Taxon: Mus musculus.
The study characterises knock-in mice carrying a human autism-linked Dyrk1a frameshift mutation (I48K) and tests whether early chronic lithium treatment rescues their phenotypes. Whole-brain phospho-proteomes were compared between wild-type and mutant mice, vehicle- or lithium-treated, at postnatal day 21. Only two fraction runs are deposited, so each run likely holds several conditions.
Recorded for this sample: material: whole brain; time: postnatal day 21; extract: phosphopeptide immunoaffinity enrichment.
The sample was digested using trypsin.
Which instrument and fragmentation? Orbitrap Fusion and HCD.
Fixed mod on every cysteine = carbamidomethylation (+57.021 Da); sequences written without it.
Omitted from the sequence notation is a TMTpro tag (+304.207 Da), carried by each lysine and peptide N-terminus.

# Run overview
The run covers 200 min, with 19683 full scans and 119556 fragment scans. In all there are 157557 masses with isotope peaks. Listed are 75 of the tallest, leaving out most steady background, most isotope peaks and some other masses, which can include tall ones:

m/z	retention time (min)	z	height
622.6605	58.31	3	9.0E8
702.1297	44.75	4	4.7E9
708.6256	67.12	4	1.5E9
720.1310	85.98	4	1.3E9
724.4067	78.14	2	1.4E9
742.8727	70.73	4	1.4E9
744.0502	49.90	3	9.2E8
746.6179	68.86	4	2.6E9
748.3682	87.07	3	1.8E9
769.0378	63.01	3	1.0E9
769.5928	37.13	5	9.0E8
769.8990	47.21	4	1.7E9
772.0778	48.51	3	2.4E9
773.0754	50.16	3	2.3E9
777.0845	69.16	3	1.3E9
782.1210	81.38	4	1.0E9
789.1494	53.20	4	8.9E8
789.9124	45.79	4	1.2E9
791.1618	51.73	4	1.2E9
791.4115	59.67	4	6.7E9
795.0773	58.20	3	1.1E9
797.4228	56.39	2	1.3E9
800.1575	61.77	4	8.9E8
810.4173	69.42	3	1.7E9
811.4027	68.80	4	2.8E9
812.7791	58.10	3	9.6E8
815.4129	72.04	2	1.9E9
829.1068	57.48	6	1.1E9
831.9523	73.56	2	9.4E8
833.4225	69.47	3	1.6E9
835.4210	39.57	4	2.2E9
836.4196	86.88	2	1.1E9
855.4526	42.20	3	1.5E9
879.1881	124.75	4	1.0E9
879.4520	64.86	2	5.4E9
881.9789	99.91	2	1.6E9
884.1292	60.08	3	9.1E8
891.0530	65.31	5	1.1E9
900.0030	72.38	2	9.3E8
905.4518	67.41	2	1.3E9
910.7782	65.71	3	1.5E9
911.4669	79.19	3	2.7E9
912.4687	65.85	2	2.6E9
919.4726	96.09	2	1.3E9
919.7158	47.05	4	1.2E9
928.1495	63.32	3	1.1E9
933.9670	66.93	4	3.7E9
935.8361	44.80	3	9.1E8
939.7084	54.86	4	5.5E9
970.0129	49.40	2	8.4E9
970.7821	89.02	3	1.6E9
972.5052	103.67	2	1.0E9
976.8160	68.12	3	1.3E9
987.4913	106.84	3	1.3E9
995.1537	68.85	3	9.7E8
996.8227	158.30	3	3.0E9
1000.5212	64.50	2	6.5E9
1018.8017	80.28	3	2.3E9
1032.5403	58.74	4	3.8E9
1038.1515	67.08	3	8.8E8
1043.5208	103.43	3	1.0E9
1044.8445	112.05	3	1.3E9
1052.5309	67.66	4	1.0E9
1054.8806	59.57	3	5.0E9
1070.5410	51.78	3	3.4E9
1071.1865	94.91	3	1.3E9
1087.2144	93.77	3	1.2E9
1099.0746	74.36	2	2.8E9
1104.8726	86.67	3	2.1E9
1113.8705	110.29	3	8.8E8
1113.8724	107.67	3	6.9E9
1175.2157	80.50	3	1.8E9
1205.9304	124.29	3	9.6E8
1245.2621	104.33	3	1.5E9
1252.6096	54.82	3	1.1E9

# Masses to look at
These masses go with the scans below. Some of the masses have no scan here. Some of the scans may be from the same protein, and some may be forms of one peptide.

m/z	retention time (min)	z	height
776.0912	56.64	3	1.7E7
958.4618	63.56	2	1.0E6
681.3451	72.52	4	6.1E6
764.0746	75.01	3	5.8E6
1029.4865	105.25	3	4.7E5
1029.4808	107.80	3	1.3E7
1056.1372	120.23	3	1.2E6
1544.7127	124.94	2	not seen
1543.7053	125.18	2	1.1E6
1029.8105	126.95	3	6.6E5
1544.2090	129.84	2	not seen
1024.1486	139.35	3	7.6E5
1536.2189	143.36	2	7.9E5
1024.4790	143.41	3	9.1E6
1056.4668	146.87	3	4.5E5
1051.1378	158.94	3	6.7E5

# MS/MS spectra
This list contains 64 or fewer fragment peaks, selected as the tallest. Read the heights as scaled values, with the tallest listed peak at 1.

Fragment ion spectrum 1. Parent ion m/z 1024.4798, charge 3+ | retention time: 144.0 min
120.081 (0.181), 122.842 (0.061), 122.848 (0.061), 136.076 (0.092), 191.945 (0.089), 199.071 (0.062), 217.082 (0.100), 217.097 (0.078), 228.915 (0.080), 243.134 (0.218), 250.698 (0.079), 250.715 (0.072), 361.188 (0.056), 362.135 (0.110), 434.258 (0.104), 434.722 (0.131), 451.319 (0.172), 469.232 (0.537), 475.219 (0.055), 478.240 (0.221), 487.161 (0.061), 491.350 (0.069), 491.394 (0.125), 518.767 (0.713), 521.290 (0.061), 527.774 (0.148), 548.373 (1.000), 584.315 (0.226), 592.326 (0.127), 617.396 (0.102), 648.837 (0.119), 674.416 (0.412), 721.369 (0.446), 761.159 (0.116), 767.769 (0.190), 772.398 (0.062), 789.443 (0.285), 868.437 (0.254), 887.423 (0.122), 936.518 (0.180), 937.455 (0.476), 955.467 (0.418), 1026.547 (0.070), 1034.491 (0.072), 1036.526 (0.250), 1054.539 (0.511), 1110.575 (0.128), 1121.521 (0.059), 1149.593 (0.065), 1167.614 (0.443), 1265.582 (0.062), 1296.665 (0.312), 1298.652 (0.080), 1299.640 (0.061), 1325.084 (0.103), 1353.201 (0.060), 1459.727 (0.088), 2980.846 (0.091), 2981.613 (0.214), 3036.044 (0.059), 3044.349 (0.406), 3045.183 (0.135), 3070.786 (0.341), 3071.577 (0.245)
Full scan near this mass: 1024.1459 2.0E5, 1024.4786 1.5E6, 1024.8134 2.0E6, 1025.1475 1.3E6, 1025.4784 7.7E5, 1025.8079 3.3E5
Explained peaks:
451.32: y1
548.37: y2
772.40: y4
887.42: y5
1034.49: y6
1121.52: y7
1265.58: y9
434.26: b1
521.29: b2
592.33: b3
721.37: b4
868.44: b5
955.47: b6
1054.54: b7
1167.61: b8
1296.67: b9
1459.73: b10
617.40: y3-H3PO4
674.42: y4-H3PO4
789.44: y5-H3PO4
936.52: y6-H3PO4
1110.58: y8-H3PO4
1298.65: y10-H3PO4
937.46: b6-H2O
1036.53: b7-H2O
1026.55: a7
199.07: internal-SE-H2O
217.08: internal-SE
243.13: internal-LE
120.08: imm. F
136.08: imm. Y
Proposed peptide: ESAEFSVLEYSEMGSSFN[+0.9840]GS[+79.9663]PK
Reliability: 90%
Alternative assignments: none
Source protein: Reticulon-4 (Rtn4, Q99P72)

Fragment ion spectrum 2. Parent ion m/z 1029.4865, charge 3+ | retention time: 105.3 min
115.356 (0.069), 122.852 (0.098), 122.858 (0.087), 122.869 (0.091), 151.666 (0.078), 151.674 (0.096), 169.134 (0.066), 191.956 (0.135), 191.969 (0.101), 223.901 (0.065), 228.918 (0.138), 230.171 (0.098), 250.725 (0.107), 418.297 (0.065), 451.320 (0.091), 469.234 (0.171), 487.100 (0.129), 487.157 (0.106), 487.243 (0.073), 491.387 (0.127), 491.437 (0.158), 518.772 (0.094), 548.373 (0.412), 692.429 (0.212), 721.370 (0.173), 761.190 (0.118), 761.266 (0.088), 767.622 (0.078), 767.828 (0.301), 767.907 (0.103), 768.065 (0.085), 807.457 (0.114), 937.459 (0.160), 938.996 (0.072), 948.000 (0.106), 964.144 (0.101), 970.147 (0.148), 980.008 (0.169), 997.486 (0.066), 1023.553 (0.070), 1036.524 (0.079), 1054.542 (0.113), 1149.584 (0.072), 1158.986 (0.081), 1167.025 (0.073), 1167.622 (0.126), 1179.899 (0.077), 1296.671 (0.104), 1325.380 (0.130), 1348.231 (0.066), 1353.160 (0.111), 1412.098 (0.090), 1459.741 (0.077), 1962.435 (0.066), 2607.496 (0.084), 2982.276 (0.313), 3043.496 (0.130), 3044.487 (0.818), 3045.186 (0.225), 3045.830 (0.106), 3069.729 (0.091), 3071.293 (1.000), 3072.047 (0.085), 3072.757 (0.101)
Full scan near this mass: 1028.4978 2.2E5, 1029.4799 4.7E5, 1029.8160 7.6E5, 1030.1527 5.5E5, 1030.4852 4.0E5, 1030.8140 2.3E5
Explained peaks:
451.32: y1
548.37: y2
692.43: y4
721.37: b4
1054.54: b7
1167.62: b8
1296.67: b9
1459.74: b10
937.46: b6-H2O
1036.52: b7-H2O
Proposed peptide: ESAEFSVLEYSEM[+15.9949]GSS[+79.9663]FNGSPK
Reliability: 30%
Alternative assignments: ESAEFSVLEYSEM[+15.9949]GS[+79.9663]SFNGSPK - 30%; ESAEFSVLEYS[+79.9663]EM[+15.9949]GSSFNGSPK - 15%; ESAEFSVLEY[+79.9663]SEM[+15.9949]GSSFNGSPK - 10%
Too few site-determining ions to place the modification firmly.
Source protein: Reticulon-4 (Rtn4, Q99P72)

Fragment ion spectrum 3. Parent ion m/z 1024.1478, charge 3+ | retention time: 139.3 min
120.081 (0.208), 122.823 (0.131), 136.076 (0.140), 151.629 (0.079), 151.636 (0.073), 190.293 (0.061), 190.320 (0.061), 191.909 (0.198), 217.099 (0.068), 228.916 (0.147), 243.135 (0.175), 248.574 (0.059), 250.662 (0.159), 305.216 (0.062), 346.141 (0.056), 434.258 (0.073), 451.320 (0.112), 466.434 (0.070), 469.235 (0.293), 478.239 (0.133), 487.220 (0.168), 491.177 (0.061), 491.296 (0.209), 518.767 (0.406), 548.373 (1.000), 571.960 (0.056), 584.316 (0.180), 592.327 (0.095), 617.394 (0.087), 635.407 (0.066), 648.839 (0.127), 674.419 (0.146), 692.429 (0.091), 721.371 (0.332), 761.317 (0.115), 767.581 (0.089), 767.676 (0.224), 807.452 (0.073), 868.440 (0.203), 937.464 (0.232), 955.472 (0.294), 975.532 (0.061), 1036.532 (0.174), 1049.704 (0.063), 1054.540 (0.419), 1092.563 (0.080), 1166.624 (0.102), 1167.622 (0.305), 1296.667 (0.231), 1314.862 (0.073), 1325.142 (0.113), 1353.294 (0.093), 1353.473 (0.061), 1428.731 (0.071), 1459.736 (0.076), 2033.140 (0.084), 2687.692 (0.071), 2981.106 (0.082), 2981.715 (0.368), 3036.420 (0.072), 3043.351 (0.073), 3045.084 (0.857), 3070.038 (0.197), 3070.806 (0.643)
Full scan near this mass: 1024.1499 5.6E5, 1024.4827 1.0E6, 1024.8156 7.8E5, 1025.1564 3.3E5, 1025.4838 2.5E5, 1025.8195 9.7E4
Against scan 1, this peptide measures about 1.00 Da lighter. Recurring here: that scan's b5, b6, b7, b8, b9, b10, y1 and y2.
Explained peaks:
451.32: y1
548.37: y2
635.41: y3
692.43: y4
434.26: b1
592.33: b3
721.37: b4
868.44: b5
955.47: b6
1054.54: b7
1167.62: b8
1296.67: b9
1459.74: b10
617.39: y3-H2O
674.42: y4-H2O
1166.62: y9-H3PO4
937.46: b6-H2O
1036.53: b7-H2O
120.08: imm. F
136.08: imm. Y
305.22: whole tag
Proposed peptide: ESAEFSVLEYSEMGSS[+79.9663]FNGSPK
Reliability: 55%
Alternative assignments: ESAEFSVLEYSEMGS[+79.9663]SFNGSPK - 35%; ESAEFSVLEYSEMGSSFNGS[+79.9663]PK - 5%
Too few site-determining ions to place the modification firmly.
Source protein: Reticulon-4 (Rtn4, Q99P72)

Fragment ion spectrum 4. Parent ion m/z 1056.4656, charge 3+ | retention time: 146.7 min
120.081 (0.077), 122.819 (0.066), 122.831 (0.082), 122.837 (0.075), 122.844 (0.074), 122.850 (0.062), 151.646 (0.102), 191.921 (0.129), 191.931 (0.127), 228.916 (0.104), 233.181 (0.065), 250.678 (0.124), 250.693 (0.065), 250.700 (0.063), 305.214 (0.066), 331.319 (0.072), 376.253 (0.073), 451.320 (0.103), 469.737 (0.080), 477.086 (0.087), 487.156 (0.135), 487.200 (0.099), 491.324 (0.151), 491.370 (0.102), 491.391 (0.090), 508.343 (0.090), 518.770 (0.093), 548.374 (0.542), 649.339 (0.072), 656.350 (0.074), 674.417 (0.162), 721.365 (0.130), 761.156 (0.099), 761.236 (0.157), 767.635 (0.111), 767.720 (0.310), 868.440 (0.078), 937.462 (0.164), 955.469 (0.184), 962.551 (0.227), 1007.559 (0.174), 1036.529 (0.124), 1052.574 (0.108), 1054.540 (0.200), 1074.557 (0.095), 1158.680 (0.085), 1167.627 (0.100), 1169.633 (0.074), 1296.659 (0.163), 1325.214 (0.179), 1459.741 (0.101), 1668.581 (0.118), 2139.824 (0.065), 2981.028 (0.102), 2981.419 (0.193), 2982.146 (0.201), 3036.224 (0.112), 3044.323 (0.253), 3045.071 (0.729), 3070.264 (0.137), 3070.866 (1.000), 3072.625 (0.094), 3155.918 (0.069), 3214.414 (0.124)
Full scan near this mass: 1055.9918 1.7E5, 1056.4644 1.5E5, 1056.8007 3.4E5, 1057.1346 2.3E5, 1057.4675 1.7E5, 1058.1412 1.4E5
Explained peaks:
451.32: y1
548.37: y2
721.37: b4
868.44: b5
955.47: b6
1054.54: b7
1167.63: b8
1296.66: b9
1459.74: b10
674.42: y4-H3PO4
937.46: b6-H2O
1036.53: b7-H2O
120.08: imm. F
305.21: whole tag
Proposed peptide: ESAEFSVLEYSEM[+15.9949]GSS[+79.9663]FNGS[+79.9663]PK at M+1
Reliability: 40%
Alternative assignments: ESAEFSVLEYSEM[+15.9949]GS[+79.9663]SFNGS[+79.9663]PK at M+1 - 35%; ESAEFSVLEYS[+79.9663]EM[+15.9949]GSSFNGS[+79.9663]PK at M+1 - 10%
Too few site-determining ions to place the modification firmly.
Source protein: Reticulon-4 (Rtn4, Q99P72)

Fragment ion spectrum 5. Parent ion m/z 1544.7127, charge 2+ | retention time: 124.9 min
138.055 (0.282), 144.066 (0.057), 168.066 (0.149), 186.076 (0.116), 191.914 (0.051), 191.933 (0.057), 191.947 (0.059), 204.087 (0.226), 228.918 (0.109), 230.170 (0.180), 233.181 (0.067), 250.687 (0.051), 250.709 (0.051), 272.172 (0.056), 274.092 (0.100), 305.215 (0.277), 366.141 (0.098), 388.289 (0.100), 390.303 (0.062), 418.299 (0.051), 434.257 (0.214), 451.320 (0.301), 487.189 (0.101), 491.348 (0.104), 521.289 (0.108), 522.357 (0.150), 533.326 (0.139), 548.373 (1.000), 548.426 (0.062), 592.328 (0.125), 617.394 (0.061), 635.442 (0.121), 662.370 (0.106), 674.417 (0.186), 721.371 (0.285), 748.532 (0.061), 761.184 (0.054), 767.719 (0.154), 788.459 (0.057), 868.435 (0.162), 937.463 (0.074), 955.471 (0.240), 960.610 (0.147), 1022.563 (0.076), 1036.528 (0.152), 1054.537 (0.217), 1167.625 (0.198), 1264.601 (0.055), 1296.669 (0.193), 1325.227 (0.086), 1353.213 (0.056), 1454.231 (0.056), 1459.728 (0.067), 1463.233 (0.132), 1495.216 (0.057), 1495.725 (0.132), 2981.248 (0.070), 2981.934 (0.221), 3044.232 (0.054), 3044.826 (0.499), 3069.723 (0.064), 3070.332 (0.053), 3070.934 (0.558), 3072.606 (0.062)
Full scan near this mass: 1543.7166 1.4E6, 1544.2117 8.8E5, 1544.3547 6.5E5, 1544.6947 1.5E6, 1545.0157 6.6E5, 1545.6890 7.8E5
Explained peaks:
451.32: y1
548.37: y2
1264.60: y9
434.26: b1
521.29: b2
592.33: b3
721.37: b4
868.44: b5
955.47: b6
1054.54: b7
1167.63: b8
1296.67: b9
1459.73: b10
617.39: y3-H3PO4
674.42: y4-H3PO4
788.46: y5-H3PO4
1022.56: y7-H3PO4
937.46: b6-H2O
1036.53: b7-H2O
305.22: whole tag
Proposed peptide: ESAEFSVLEYSEM[+15.9949]GSSFNGS[+79.9663]PK at M+2
Reliability: 99%
Alternative assignments: none
Source protein: Reticulon-4 (Rtn4, Q99P72)

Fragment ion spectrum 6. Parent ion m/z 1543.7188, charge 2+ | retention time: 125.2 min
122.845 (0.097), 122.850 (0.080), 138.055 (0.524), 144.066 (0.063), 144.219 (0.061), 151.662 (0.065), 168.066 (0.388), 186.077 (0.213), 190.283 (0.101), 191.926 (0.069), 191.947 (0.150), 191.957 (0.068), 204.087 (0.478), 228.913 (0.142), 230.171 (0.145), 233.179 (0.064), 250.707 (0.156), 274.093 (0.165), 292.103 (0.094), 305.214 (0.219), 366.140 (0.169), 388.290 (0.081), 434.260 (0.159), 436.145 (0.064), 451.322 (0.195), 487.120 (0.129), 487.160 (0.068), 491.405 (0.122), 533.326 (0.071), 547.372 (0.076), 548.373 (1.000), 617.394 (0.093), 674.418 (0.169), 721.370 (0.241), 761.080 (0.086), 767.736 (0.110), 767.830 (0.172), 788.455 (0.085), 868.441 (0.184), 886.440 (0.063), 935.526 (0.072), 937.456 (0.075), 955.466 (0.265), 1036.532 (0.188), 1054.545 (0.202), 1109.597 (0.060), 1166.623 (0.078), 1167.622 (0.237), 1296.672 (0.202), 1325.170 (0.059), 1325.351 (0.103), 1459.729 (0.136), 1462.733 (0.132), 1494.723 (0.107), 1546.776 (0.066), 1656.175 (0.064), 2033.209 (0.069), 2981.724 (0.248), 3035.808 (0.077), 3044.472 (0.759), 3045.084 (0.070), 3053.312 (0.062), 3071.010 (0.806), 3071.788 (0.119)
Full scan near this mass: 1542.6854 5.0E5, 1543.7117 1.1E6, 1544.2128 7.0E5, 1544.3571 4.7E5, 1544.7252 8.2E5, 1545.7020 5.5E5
Relative to scan 1, the neutral mass is about 15.01 Da heavier. Recurring here: scan 1's b5, b6, b7, b8, b9, b10, y1 and y2.
Explained peaks:
451.32: y1
548.37: y2
886.44: y5
434.26: b1
721.37: b4
868.44: b5
955.47: b6
1054.55: b7
1167.62: b8
1296.67: b9
1459.73: b10
1546.78: b11
617.39: y3-H3PO4
674.42: y4-H3PO4
788.46: y5-H3PO4
935.53: y6-H3PO4
1109.60: y8-H3PO4
1166.62: y9-H3PO4
937.46: b6-H2O
1036.53: b7-H2O
1494.72: prec-H3PO4 2+
305.21: whole tag
Proposed peptide: ESAEFSVLEYSEM[+15.9949]GSSFNGS[+79.9663]PK
Reliability: 99%
Alternative assignments: none
Source protein: Reticulon-4 (Rtn4, Q99P72)

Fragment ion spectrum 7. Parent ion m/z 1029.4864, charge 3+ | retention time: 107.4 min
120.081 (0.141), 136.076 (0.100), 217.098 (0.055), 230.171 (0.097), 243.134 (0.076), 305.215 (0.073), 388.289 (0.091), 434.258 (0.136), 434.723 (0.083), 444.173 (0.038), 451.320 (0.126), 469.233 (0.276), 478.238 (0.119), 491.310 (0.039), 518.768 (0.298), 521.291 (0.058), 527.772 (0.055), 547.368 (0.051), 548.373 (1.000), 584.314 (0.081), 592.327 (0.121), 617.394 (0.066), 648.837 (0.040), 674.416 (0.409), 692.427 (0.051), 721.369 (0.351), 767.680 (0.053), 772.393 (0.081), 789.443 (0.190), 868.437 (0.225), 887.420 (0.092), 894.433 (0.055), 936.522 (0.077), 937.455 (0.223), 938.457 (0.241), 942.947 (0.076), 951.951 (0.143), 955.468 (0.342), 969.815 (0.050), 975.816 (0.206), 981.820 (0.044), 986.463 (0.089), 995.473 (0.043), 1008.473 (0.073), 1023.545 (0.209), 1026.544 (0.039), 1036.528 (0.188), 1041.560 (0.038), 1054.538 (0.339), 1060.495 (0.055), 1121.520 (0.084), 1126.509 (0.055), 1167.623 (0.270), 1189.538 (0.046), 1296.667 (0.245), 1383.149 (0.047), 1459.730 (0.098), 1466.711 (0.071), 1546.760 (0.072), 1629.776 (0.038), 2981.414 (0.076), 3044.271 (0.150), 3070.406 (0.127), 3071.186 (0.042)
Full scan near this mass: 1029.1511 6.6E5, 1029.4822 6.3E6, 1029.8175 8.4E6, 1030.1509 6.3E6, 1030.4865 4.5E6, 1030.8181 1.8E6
Same neutral mass as scan 6, in a different charge state, but 18 min earlier. The peaks in common include scan 6's b6, b7, b8, b9, b10, b11, y1 and y2.
Explained peaks:
451.32: y1
548.37: y2
772.39: y4
434.26: b1
521.29: b2
592.33: b3
721.37: b4
868.44: b5
955.47: b6
1054.54: b7
1167.62: b8
1296.67: b9
1459.73: b10
1546.76: b11
617.39: y3-H3PO4
674.42: y4-H3PO4
937.46: b6-H2O
1036.53: b7-H2O
1026.54: a7
243.13: internal-LE
120.08: imm. F
136.08: imm. Y
305.22: whole tag
938.46: b6-H2O isotope
Proposed peptide: ESAEFSVLEYSEM[+15.9949]GSSFNGS[+79.9663]PK
Reliability: 90%
Alternative assignments: none
Source protein: Reticulon-4 (Rtn4, Q99P72)

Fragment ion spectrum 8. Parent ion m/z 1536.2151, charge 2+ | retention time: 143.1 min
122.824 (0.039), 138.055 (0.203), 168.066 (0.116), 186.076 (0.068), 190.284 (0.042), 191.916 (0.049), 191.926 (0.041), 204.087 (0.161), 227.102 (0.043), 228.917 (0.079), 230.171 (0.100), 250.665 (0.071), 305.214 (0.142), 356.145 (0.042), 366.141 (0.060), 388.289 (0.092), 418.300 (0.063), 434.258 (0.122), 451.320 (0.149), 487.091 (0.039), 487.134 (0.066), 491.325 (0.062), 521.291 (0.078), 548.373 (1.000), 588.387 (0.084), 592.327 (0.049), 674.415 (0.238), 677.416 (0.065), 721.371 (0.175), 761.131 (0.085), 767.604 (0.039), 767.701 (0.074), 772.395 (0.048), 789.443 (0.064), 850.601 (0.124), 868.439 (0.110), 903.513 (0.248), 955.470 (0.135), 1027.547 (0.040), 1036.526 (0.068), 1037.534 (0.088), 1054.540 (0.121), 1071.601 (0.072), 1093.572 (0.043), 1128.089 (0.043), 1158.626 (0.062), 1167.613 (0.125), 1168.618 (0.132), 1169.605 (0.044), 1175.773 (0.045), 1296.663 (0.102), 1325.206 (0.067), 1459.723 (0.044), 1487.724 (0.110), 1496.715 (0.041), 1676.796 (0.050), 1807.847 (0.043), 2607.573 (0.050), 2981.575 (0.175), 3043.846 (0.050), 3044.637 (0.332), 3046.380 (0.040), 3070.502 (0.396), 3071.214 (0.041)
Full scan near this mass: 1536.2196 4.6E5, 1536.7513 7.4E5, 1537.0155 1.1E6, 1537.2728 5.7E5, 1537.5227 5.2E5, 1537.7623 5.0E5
The same neutral mass as scan 1, in a different charge state. Shared peaks include scan 1's b6, b7, b8, b9, b10, y1, y2 and y4.
Explained peaks:
451.32: y1
548.37: y2
772.40: y4
434.26: b1
521.29: b2
592.33: b3
721.37: b4
868.44: b5
955.47: b6
1054.54: b7
1167.61: b8
1296.66: b9
1459.72: b10
674.42: y4-H3PO4
789.44: y5-H3PO4
1036.53: b7-H2O
305.21: whole tag
1037.53: b7-H2O isotope
1168.62: b8 isotope
Proposed peptide: ESAEFSVLEYSEMGSSFN[+0.9840]GS[+79.9663]PK
Reliability: 70%
Alternative assignments: ESAEFSVLEYSEMGSSFNGS[+79.9663]PK at M+1 - 20%
A deamidated peptide is hard to tell from a heavier isotope of the unmodified one.
Source protein: Reticulon-4 (Rtn4, Q99P72)

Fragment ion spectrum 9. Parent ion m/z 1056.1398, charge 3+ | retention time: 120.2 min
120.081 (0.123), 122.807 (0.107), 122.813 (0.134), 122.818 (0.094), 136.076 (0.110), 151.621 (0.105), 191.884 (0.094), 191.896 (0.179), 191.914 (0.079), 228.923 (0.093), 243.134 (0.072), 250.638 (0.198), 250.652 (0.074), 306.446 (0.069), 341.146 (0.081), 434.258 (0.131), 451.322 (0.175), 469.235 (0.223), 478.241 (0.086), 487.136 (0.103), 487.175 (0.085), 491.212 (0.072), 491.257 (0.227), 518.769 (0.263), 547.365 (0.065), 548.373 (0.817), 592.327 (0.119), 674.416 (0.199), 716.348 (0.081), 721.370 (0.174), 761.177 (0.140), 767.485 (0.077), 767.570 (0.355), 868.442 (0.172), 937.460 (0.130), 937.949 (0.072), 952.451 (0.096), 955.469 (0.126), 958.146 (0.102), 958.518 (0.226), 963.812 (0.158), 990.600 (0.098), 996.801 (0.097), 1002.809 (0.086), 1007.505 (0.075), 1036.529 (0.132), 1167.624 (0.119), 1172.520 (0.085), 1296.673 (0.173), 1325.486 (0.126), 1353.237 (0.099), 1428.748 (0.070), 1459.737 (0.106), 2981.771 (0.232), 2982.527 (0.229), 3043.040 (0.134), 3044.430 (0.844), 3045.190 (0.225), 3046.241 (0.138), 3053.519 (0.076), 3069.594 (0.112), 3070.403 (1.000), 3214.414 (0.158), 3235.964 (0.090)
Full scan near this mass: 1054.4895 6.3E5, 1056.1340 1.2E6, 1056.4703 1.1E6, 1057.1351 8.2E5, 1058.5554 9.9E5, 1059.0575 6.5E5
Explained peaks:
451.32: y1
548.37: y2
434.26: b1
592.33: b3
721.37: b4
868.44: b5
955.47: b6
1167.62: b8
1296.67: b9
1459.74: b10
674.42: y4-H3PO4
937.46: b6-H2O
1036.53: b7-H2O
120.08: imm. F
136.08: imm. Y
Proposed peptide: ESAEFSVLEYSEM[+15.9949]GSS[+79.9663]FNGS[+79.9663]PK
Reliability: 45%
Alternative assignments: ESAEFSVLEYSEM[+15.9949]GS[+79.9663]SFNGS[+79.9663]PK - 40%; ESAEFSVLEYS[+79.9663]EM[+15.9949]GSSFNGS[+79.9663]PK - 15%
Too few site-determining ions to place the modification firmly.
Source protein: Reticulon-4 (Rtn4, Q99P72)

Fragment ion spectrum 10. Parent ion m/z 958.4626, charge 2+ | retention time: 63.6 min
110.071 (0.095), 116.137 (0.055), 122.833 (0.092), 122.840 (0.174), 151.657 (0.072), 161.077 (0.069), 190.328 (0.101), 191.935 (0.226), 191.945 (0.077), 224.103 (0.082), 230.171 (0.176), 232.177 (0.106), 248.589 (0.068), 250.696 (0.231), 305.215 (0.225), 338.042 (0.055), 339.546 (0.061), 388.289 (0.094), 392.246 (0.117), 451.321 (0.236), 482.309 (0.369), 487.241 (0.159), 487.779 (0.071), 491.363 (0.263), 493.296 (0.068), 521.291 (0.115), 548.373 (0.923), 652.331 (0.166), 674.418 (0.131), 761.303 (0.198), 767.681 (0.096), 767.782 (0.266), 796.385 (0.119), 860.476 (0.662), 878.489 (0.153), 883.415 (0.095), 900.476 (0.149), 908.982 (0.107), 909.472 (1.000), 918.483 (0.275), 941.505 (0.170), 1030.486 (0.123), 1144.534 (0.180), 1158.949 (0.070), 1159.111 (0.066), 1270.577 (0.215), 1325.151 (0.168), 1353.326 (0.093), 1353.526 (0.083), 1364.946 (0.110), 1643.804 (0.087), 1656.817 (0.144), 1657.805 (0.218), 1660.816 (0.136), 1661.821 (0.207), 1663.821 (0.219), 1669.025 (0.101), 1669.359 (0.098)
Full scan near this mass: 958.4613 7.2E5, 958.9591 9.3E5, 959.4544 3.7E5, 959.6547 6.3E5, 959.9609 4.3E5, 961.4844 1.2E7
Explained peaks:
451.32: y1
548.37: y2
392.25: b1
521.29: b2
652.33: b3
796.39: b5
883.42: b6
1030.49: b7
1144.53: b8
674.42: y4-H3PO4
1270.58: b10-H3PO4
493.30: a2
909.47: prec-H3PO4 2+
305.22: whole tag
Proposed peptide: SEMGSSFNGS[+79.9663]PK
Reliability: 99%
Alternative assignments: none
Source protein: Reticulon-4 (Rtn4, Q99P72)

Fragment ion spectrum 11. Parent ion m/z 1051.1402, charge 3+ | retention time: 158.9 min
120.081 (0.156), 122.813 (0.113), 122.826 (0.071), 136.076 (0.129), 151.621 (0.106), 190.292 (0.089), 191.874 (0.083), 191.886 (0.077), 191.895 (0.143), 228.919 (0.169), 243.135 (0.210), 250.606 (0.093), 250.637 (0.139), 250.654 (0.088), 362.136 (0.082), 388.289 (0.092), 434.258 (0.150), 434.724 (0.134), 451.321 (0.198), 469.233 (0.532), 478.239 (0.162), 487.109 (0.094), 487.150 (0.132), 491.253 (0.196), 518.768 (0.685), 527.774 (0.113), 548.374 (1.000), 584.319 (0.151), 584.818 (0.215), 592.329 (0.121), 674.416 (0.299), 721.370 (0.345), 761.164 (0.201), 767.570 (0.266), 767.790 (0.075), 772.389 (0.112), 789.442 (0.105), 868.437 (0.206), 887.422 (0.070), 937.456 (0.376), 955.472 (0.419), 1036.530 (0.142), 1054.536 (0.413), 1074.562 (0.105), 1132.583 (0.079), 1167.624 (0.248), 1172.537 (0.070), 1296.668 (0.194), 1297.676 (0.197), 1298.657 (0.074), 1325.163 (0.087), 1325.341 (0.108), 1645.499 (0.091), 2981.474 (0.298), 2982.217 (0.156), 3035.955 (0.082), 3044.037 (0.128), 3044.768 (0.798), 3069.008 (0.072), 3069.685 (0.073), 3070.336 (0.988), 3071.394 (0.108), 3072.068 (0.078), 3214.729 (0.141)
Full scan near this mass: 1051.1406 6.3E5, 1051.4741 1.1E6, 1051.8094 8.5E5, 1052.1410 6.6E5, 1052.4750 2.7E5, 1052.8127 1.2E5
Compared with scan 1, the neutral mass is about 79.98 Da heavier. The peaks in common include that scan's b6, b7, b8, b9, y1, y2, y4 and y5.
Explained peaks:
451.32: y1
548.37: y2
772.39: y4
887.42: y5
434.26: b1
592.33: b3
721.37: b4
868.44: b5
955.47: b6
1054.54: b7
1167.62: b8
1296.67: b9
674.42: y4-H3PO4
789.44: y5-H3PO4
937.46: b6-H2O
1036.53: b7-H2O
120.08: imm. F
136.08: imm. Y
1297.68: b9 isotope
Proposed peptide: ESAEFSVLEY[+79.9663]SEMGSSFN[+0.9840]GS[+79.9663]PK
Reliability: 90%
Alternative assignments: none
Source protein: Reticulon-4 (Rtn4, Q99P72)

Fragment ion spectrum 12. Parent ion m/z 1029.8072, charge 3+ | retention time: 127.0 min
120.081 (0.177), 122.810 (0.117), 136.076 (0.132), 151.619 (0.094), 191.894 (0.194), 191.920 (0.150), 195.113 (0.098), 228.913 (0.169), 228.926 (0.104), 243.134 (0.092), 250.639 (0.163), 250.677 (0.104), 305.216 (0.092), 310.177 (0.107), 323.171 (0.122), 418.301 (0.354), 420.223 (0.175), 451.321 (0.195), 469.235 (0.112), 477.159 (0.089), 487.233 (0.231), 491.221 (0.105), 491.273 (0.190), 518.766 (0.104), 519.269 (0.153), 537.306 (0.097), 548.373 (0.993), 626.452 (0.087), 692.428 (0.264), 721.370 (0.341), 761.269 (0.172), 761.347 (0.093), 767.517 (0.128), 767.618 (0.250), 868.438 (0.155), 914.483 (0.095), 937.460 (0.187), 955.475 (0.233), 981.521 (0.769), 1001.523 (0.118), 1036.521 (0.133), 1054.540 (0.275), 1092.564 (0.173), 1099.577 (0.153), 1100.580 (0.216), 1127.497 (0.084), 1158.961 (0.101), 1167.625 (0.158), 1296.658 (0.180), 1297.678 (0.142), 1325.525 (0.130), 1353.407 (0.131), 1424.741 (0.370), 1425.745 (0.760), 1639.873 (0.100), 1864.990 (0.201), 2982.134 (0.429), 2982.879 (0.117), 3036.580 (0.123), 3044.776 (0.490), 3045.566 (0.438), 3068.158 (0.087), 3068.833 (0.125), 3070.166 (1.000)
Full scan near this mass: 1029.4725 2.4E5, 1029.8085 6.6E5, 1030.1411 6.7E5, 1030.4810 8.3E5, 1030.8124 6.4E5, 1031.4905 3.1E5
Explained peaks:
451.32: y1
548.37: y2
692.43: y4
721.37: b4
868.44: b5
955.48: b6
1054.54: b7
1167.63: b8
1296.66: b9
937.46: b6-H2O
1036.52: b7-H2O
120.08: imm. F
136.08: imm. Y
305.22: whole tag
Proposed peptide: ESAEFSVLEY[+79.9663]SEM[+15.9949]GSSFN[+0.9840]GSPK
Reliability: 50%
Alternative assignments: ESAEFSVLEYSEM[+15.9949]GSS[+79.9663]FNGSPK at M+1 - 15%; ESAEFSVLEY[+79.9663]SEM[+15.9949]GSSFNGSPK at M+1 - 10%; ESAEFSVLEYSEM[+15.9949]GS[+79.9663]SFNGSPK at M+1 - 10%
Source protein: Reticulon-4 (Rtn4, Q99P72)

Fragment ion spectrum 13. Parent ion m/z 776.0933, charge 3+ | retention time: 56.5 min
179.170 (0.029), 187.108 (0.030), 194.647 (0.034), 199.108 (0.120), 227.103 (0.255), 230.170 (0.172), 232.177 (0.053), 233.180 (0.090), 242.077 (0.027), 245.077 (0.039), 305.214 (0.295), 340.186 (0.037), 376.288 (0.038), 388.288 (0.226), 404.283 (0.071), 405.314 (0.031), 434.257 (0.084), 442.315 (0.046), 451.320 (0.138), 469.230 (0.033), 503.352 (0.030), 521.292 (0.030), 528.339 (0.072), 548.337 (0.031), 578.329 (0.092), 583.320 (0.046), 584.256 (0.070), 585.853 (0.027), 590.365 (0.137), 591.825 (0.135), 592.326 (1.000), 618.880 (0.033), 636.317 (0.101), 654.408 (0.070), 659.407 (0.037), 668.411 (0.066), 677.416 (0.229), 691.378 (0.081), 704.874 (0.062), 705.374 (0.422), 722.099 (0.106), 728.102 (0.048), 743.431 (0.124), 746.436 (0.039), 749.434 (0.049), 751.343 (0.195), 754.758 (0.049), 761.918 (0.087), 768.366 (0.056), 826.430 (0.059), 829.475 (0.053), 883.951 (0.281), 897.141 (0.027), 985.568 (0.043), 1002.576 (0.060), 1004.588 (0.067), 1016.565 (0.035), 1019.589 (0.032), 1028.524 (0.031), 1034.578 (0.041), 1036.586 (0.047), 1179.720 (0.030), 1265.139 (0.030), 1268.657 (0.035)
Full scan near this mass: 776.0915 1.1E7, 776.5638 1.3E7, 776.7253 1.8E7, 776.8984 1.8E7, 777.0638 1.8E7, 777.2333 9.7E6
Explained peaks:
451.32: y1
677.42: y3
404.28: b1
503.35: b2
1179.72: b5
590.37: b5 2+
618.88: b6 2+
668.41: b7 2+
659.41: y3-H2O
746.44: y4-H3PO4
376.29: a1
743.43: prec-H3PO4 3+
754.76: prec-CH4SO 3+
305.21: whole tag
Proposed peptide: VVKEDGVM[+15.9949]S[+79.9663]PEK
Reliability: 99%
Alternative assignments: none
Source protein: Reticulon-4 (Rtn4, Q99P72)

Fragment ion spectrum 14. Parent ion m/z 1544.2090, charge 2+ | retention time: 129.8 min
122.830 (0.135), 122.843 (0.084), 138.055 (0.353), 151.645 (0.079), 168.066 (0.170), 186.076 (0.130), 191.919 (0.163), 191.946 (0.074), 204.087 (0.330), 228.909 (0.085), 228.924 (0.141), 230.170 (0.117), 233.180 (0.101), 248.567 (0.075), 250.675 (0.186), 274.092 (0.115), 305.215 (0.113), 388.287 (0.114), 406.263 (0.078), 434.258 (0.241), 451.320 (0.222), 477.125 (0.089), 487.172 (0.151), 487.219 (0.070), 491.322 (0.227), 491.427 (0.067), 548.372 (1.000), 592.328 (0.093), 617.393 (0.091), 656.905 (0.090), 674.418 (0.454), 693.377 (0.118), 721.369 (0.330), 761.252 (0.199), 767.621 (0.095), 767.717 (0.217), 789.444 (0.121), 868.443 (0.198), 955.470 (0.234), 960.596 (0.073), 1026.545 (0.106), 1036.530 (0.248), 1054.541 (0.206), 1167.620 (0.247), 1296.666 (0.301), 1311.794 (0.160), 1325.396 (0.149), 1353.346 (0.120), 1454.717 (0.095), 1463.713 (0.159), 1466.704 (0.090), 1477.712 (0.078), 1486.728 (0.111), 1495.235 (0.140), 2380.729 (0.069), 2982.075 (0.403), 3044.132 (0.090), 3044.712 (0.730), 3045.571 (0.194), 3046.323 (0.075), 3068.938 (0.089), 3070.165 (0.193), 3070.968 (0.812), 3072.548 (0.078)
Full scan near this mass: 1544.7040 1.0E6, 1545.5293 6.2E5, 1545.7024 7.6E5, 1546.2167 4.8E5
Explained peaks:
451.32: y1
548.37: y2
434.26: b1
592.33: b3
721.37: b4
868.44: b5
955.47: b6
1054.54: b7
1167.62: b8
1296.67: b9
617.39: y3-H3PO4
674.42: y4-H3PO4
1036.53: b7-H2O
406.26: a1
693.38: a4
1026.55: a7
305.22: whole tag
Proposed peptide: ESAEFSVLEYSEM[+15.9949]GSSFNGS[+79.9663]PK at M+1
Reliability: 98%
Alternative assignments: none
Source protein: Reticulon-4 (Rtn4, Q99P72)

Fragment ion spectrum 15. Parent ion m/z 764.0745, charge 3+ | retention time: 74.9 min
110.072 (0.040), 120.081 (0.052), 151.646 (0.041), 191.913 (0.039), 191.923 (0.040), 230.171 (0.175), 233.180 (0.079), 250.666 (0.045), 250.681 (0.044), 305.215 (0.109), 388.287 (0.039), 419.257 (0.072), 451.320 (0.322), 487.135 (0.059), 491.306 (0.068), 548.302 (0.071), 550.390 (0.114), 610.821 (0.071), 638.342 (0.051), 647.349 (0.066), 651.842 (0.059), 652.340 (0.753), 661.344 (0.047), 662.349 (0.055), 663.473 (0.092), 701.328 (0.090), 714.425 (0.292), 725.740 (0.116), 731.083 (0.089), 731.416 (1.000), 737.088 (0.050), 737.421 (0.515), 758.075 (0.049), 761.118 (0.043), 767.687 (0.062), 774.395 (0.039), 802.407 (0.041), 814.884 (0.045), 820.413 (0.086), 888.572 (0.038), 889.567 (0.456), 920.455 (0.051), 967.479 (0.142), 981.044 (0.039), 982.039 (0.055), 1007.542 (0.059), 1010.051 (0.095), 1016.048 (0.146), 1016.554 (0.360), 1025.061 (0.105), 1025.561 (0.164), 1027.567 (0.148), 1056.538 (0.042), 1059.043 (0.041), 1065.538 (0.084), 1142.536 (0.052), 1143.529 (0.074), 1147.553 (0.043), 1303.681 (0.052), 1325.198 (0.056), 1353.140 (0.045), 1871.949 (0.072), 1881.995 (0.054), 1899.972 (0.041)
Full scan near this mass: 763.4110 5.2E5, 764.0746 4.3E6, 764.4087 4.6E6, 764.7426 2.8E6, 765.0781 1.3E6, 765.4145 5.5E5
Explained peaks:
451.32: y1
550.39: y2
663.47: y3
889.57: y5
1871.95: y13
419.26: b1
548.30: b2
662.35: b3
820.41: b5
967.48: b6
610.82: b8 2+
701.33: b9 2+
920.46: b13 2+
802.41: b5-H2O
1303.68: b9-H3PO4
652.34: b9-H3PO4 2+
731.42: prec-H3PO4 3+
758.08: prec-H2O 3+
120.08: imm. F
305.22: whole tag
Proposed peptide: NENASFPRT[+79.9663]PELVK
Reliability: 99%
Alternative assignments: none
Source protein: Reticulon-4 (Rtn4, Q99P72)

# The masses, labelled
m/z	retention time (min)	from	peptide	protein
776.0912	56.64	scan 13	VVKEDGVM[+15.9949]S[+79.9663]PEK	Rtn4
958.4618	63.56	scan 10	SEMGSSFNGS[+79.9663]PK	Rtn4
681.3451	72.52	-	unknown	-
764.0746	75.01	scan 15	NENASFPRT[+79.9663]PELVK	Rtn4
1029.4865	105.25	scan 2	ESAEFSVLEYSEM[+15.9949]GSS[+79.9663]FNGSPK (site uncertain)	Rtn4
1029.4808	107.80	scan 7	ESAEFSVLEYSEM[+15.9949]GSSFNGS[+79.9663]PK	Rtn4
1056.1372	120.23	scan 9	ESAEFSVLEYSEM[+15.9949]GSS[+79.9663]FNGS[+79.9663]PK (site uncertain)	Rtn4
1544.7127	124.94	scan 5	ESAEFSVLEYSEM[+15.9949]GSSFNGS[+79.9663]PK at M+2	Rtn4
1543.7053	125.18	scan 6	ESAEFSVLEYSEM[+15.9949]GSSFNGS[+79.9663]PK	Rtn4
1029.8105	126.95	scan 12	ESAEFSVLEY[+79.9663]SEM[+15.9949]GSSFN[+0.9840]GSPK (modification uncertain)	Rtn4
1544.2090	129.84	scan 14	ESAEFSVLEYSEM[+15.9949]GSSFNGS[+79.9663]PK at M+1	Rtn4
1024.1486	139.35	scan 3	ESAEFSVLEYSEMGSS[+79.9663]FNGSPK (site uncertain)	Rtn4
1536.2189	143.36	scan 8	ESAEFSVLEYSEMGSSFN[+0.9840]GS[+79.9663]PK (uncertain)	Rtn4
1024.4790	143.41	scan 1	ESAEFSVLEYSEMGSSFN[+0.9840]GS[+79.9663]PK	Rtn4
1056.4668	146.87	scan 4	ESAEFSVLEYSEM[+15.9949]GSS[+79.9663]FNGS[+79.9663]PK at M+1 (site uncertain)	Rtn4
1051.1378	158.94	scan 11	ESAEFSVLEY[+79.9663]SEMGSSFN[+0.9840]GS[+79.9663]PK	Rtn4

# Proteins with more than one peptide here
- Scans 1, 2, 3, 4, 5, 6, 7, 8, 9, 10, 11, 12, 13, 14 and 15: 4 peptides of Reticulon-4 (Rtn4, Q99P72). These scans cover residues 272-293, 336-347 and 422-435 of its 1162 residues.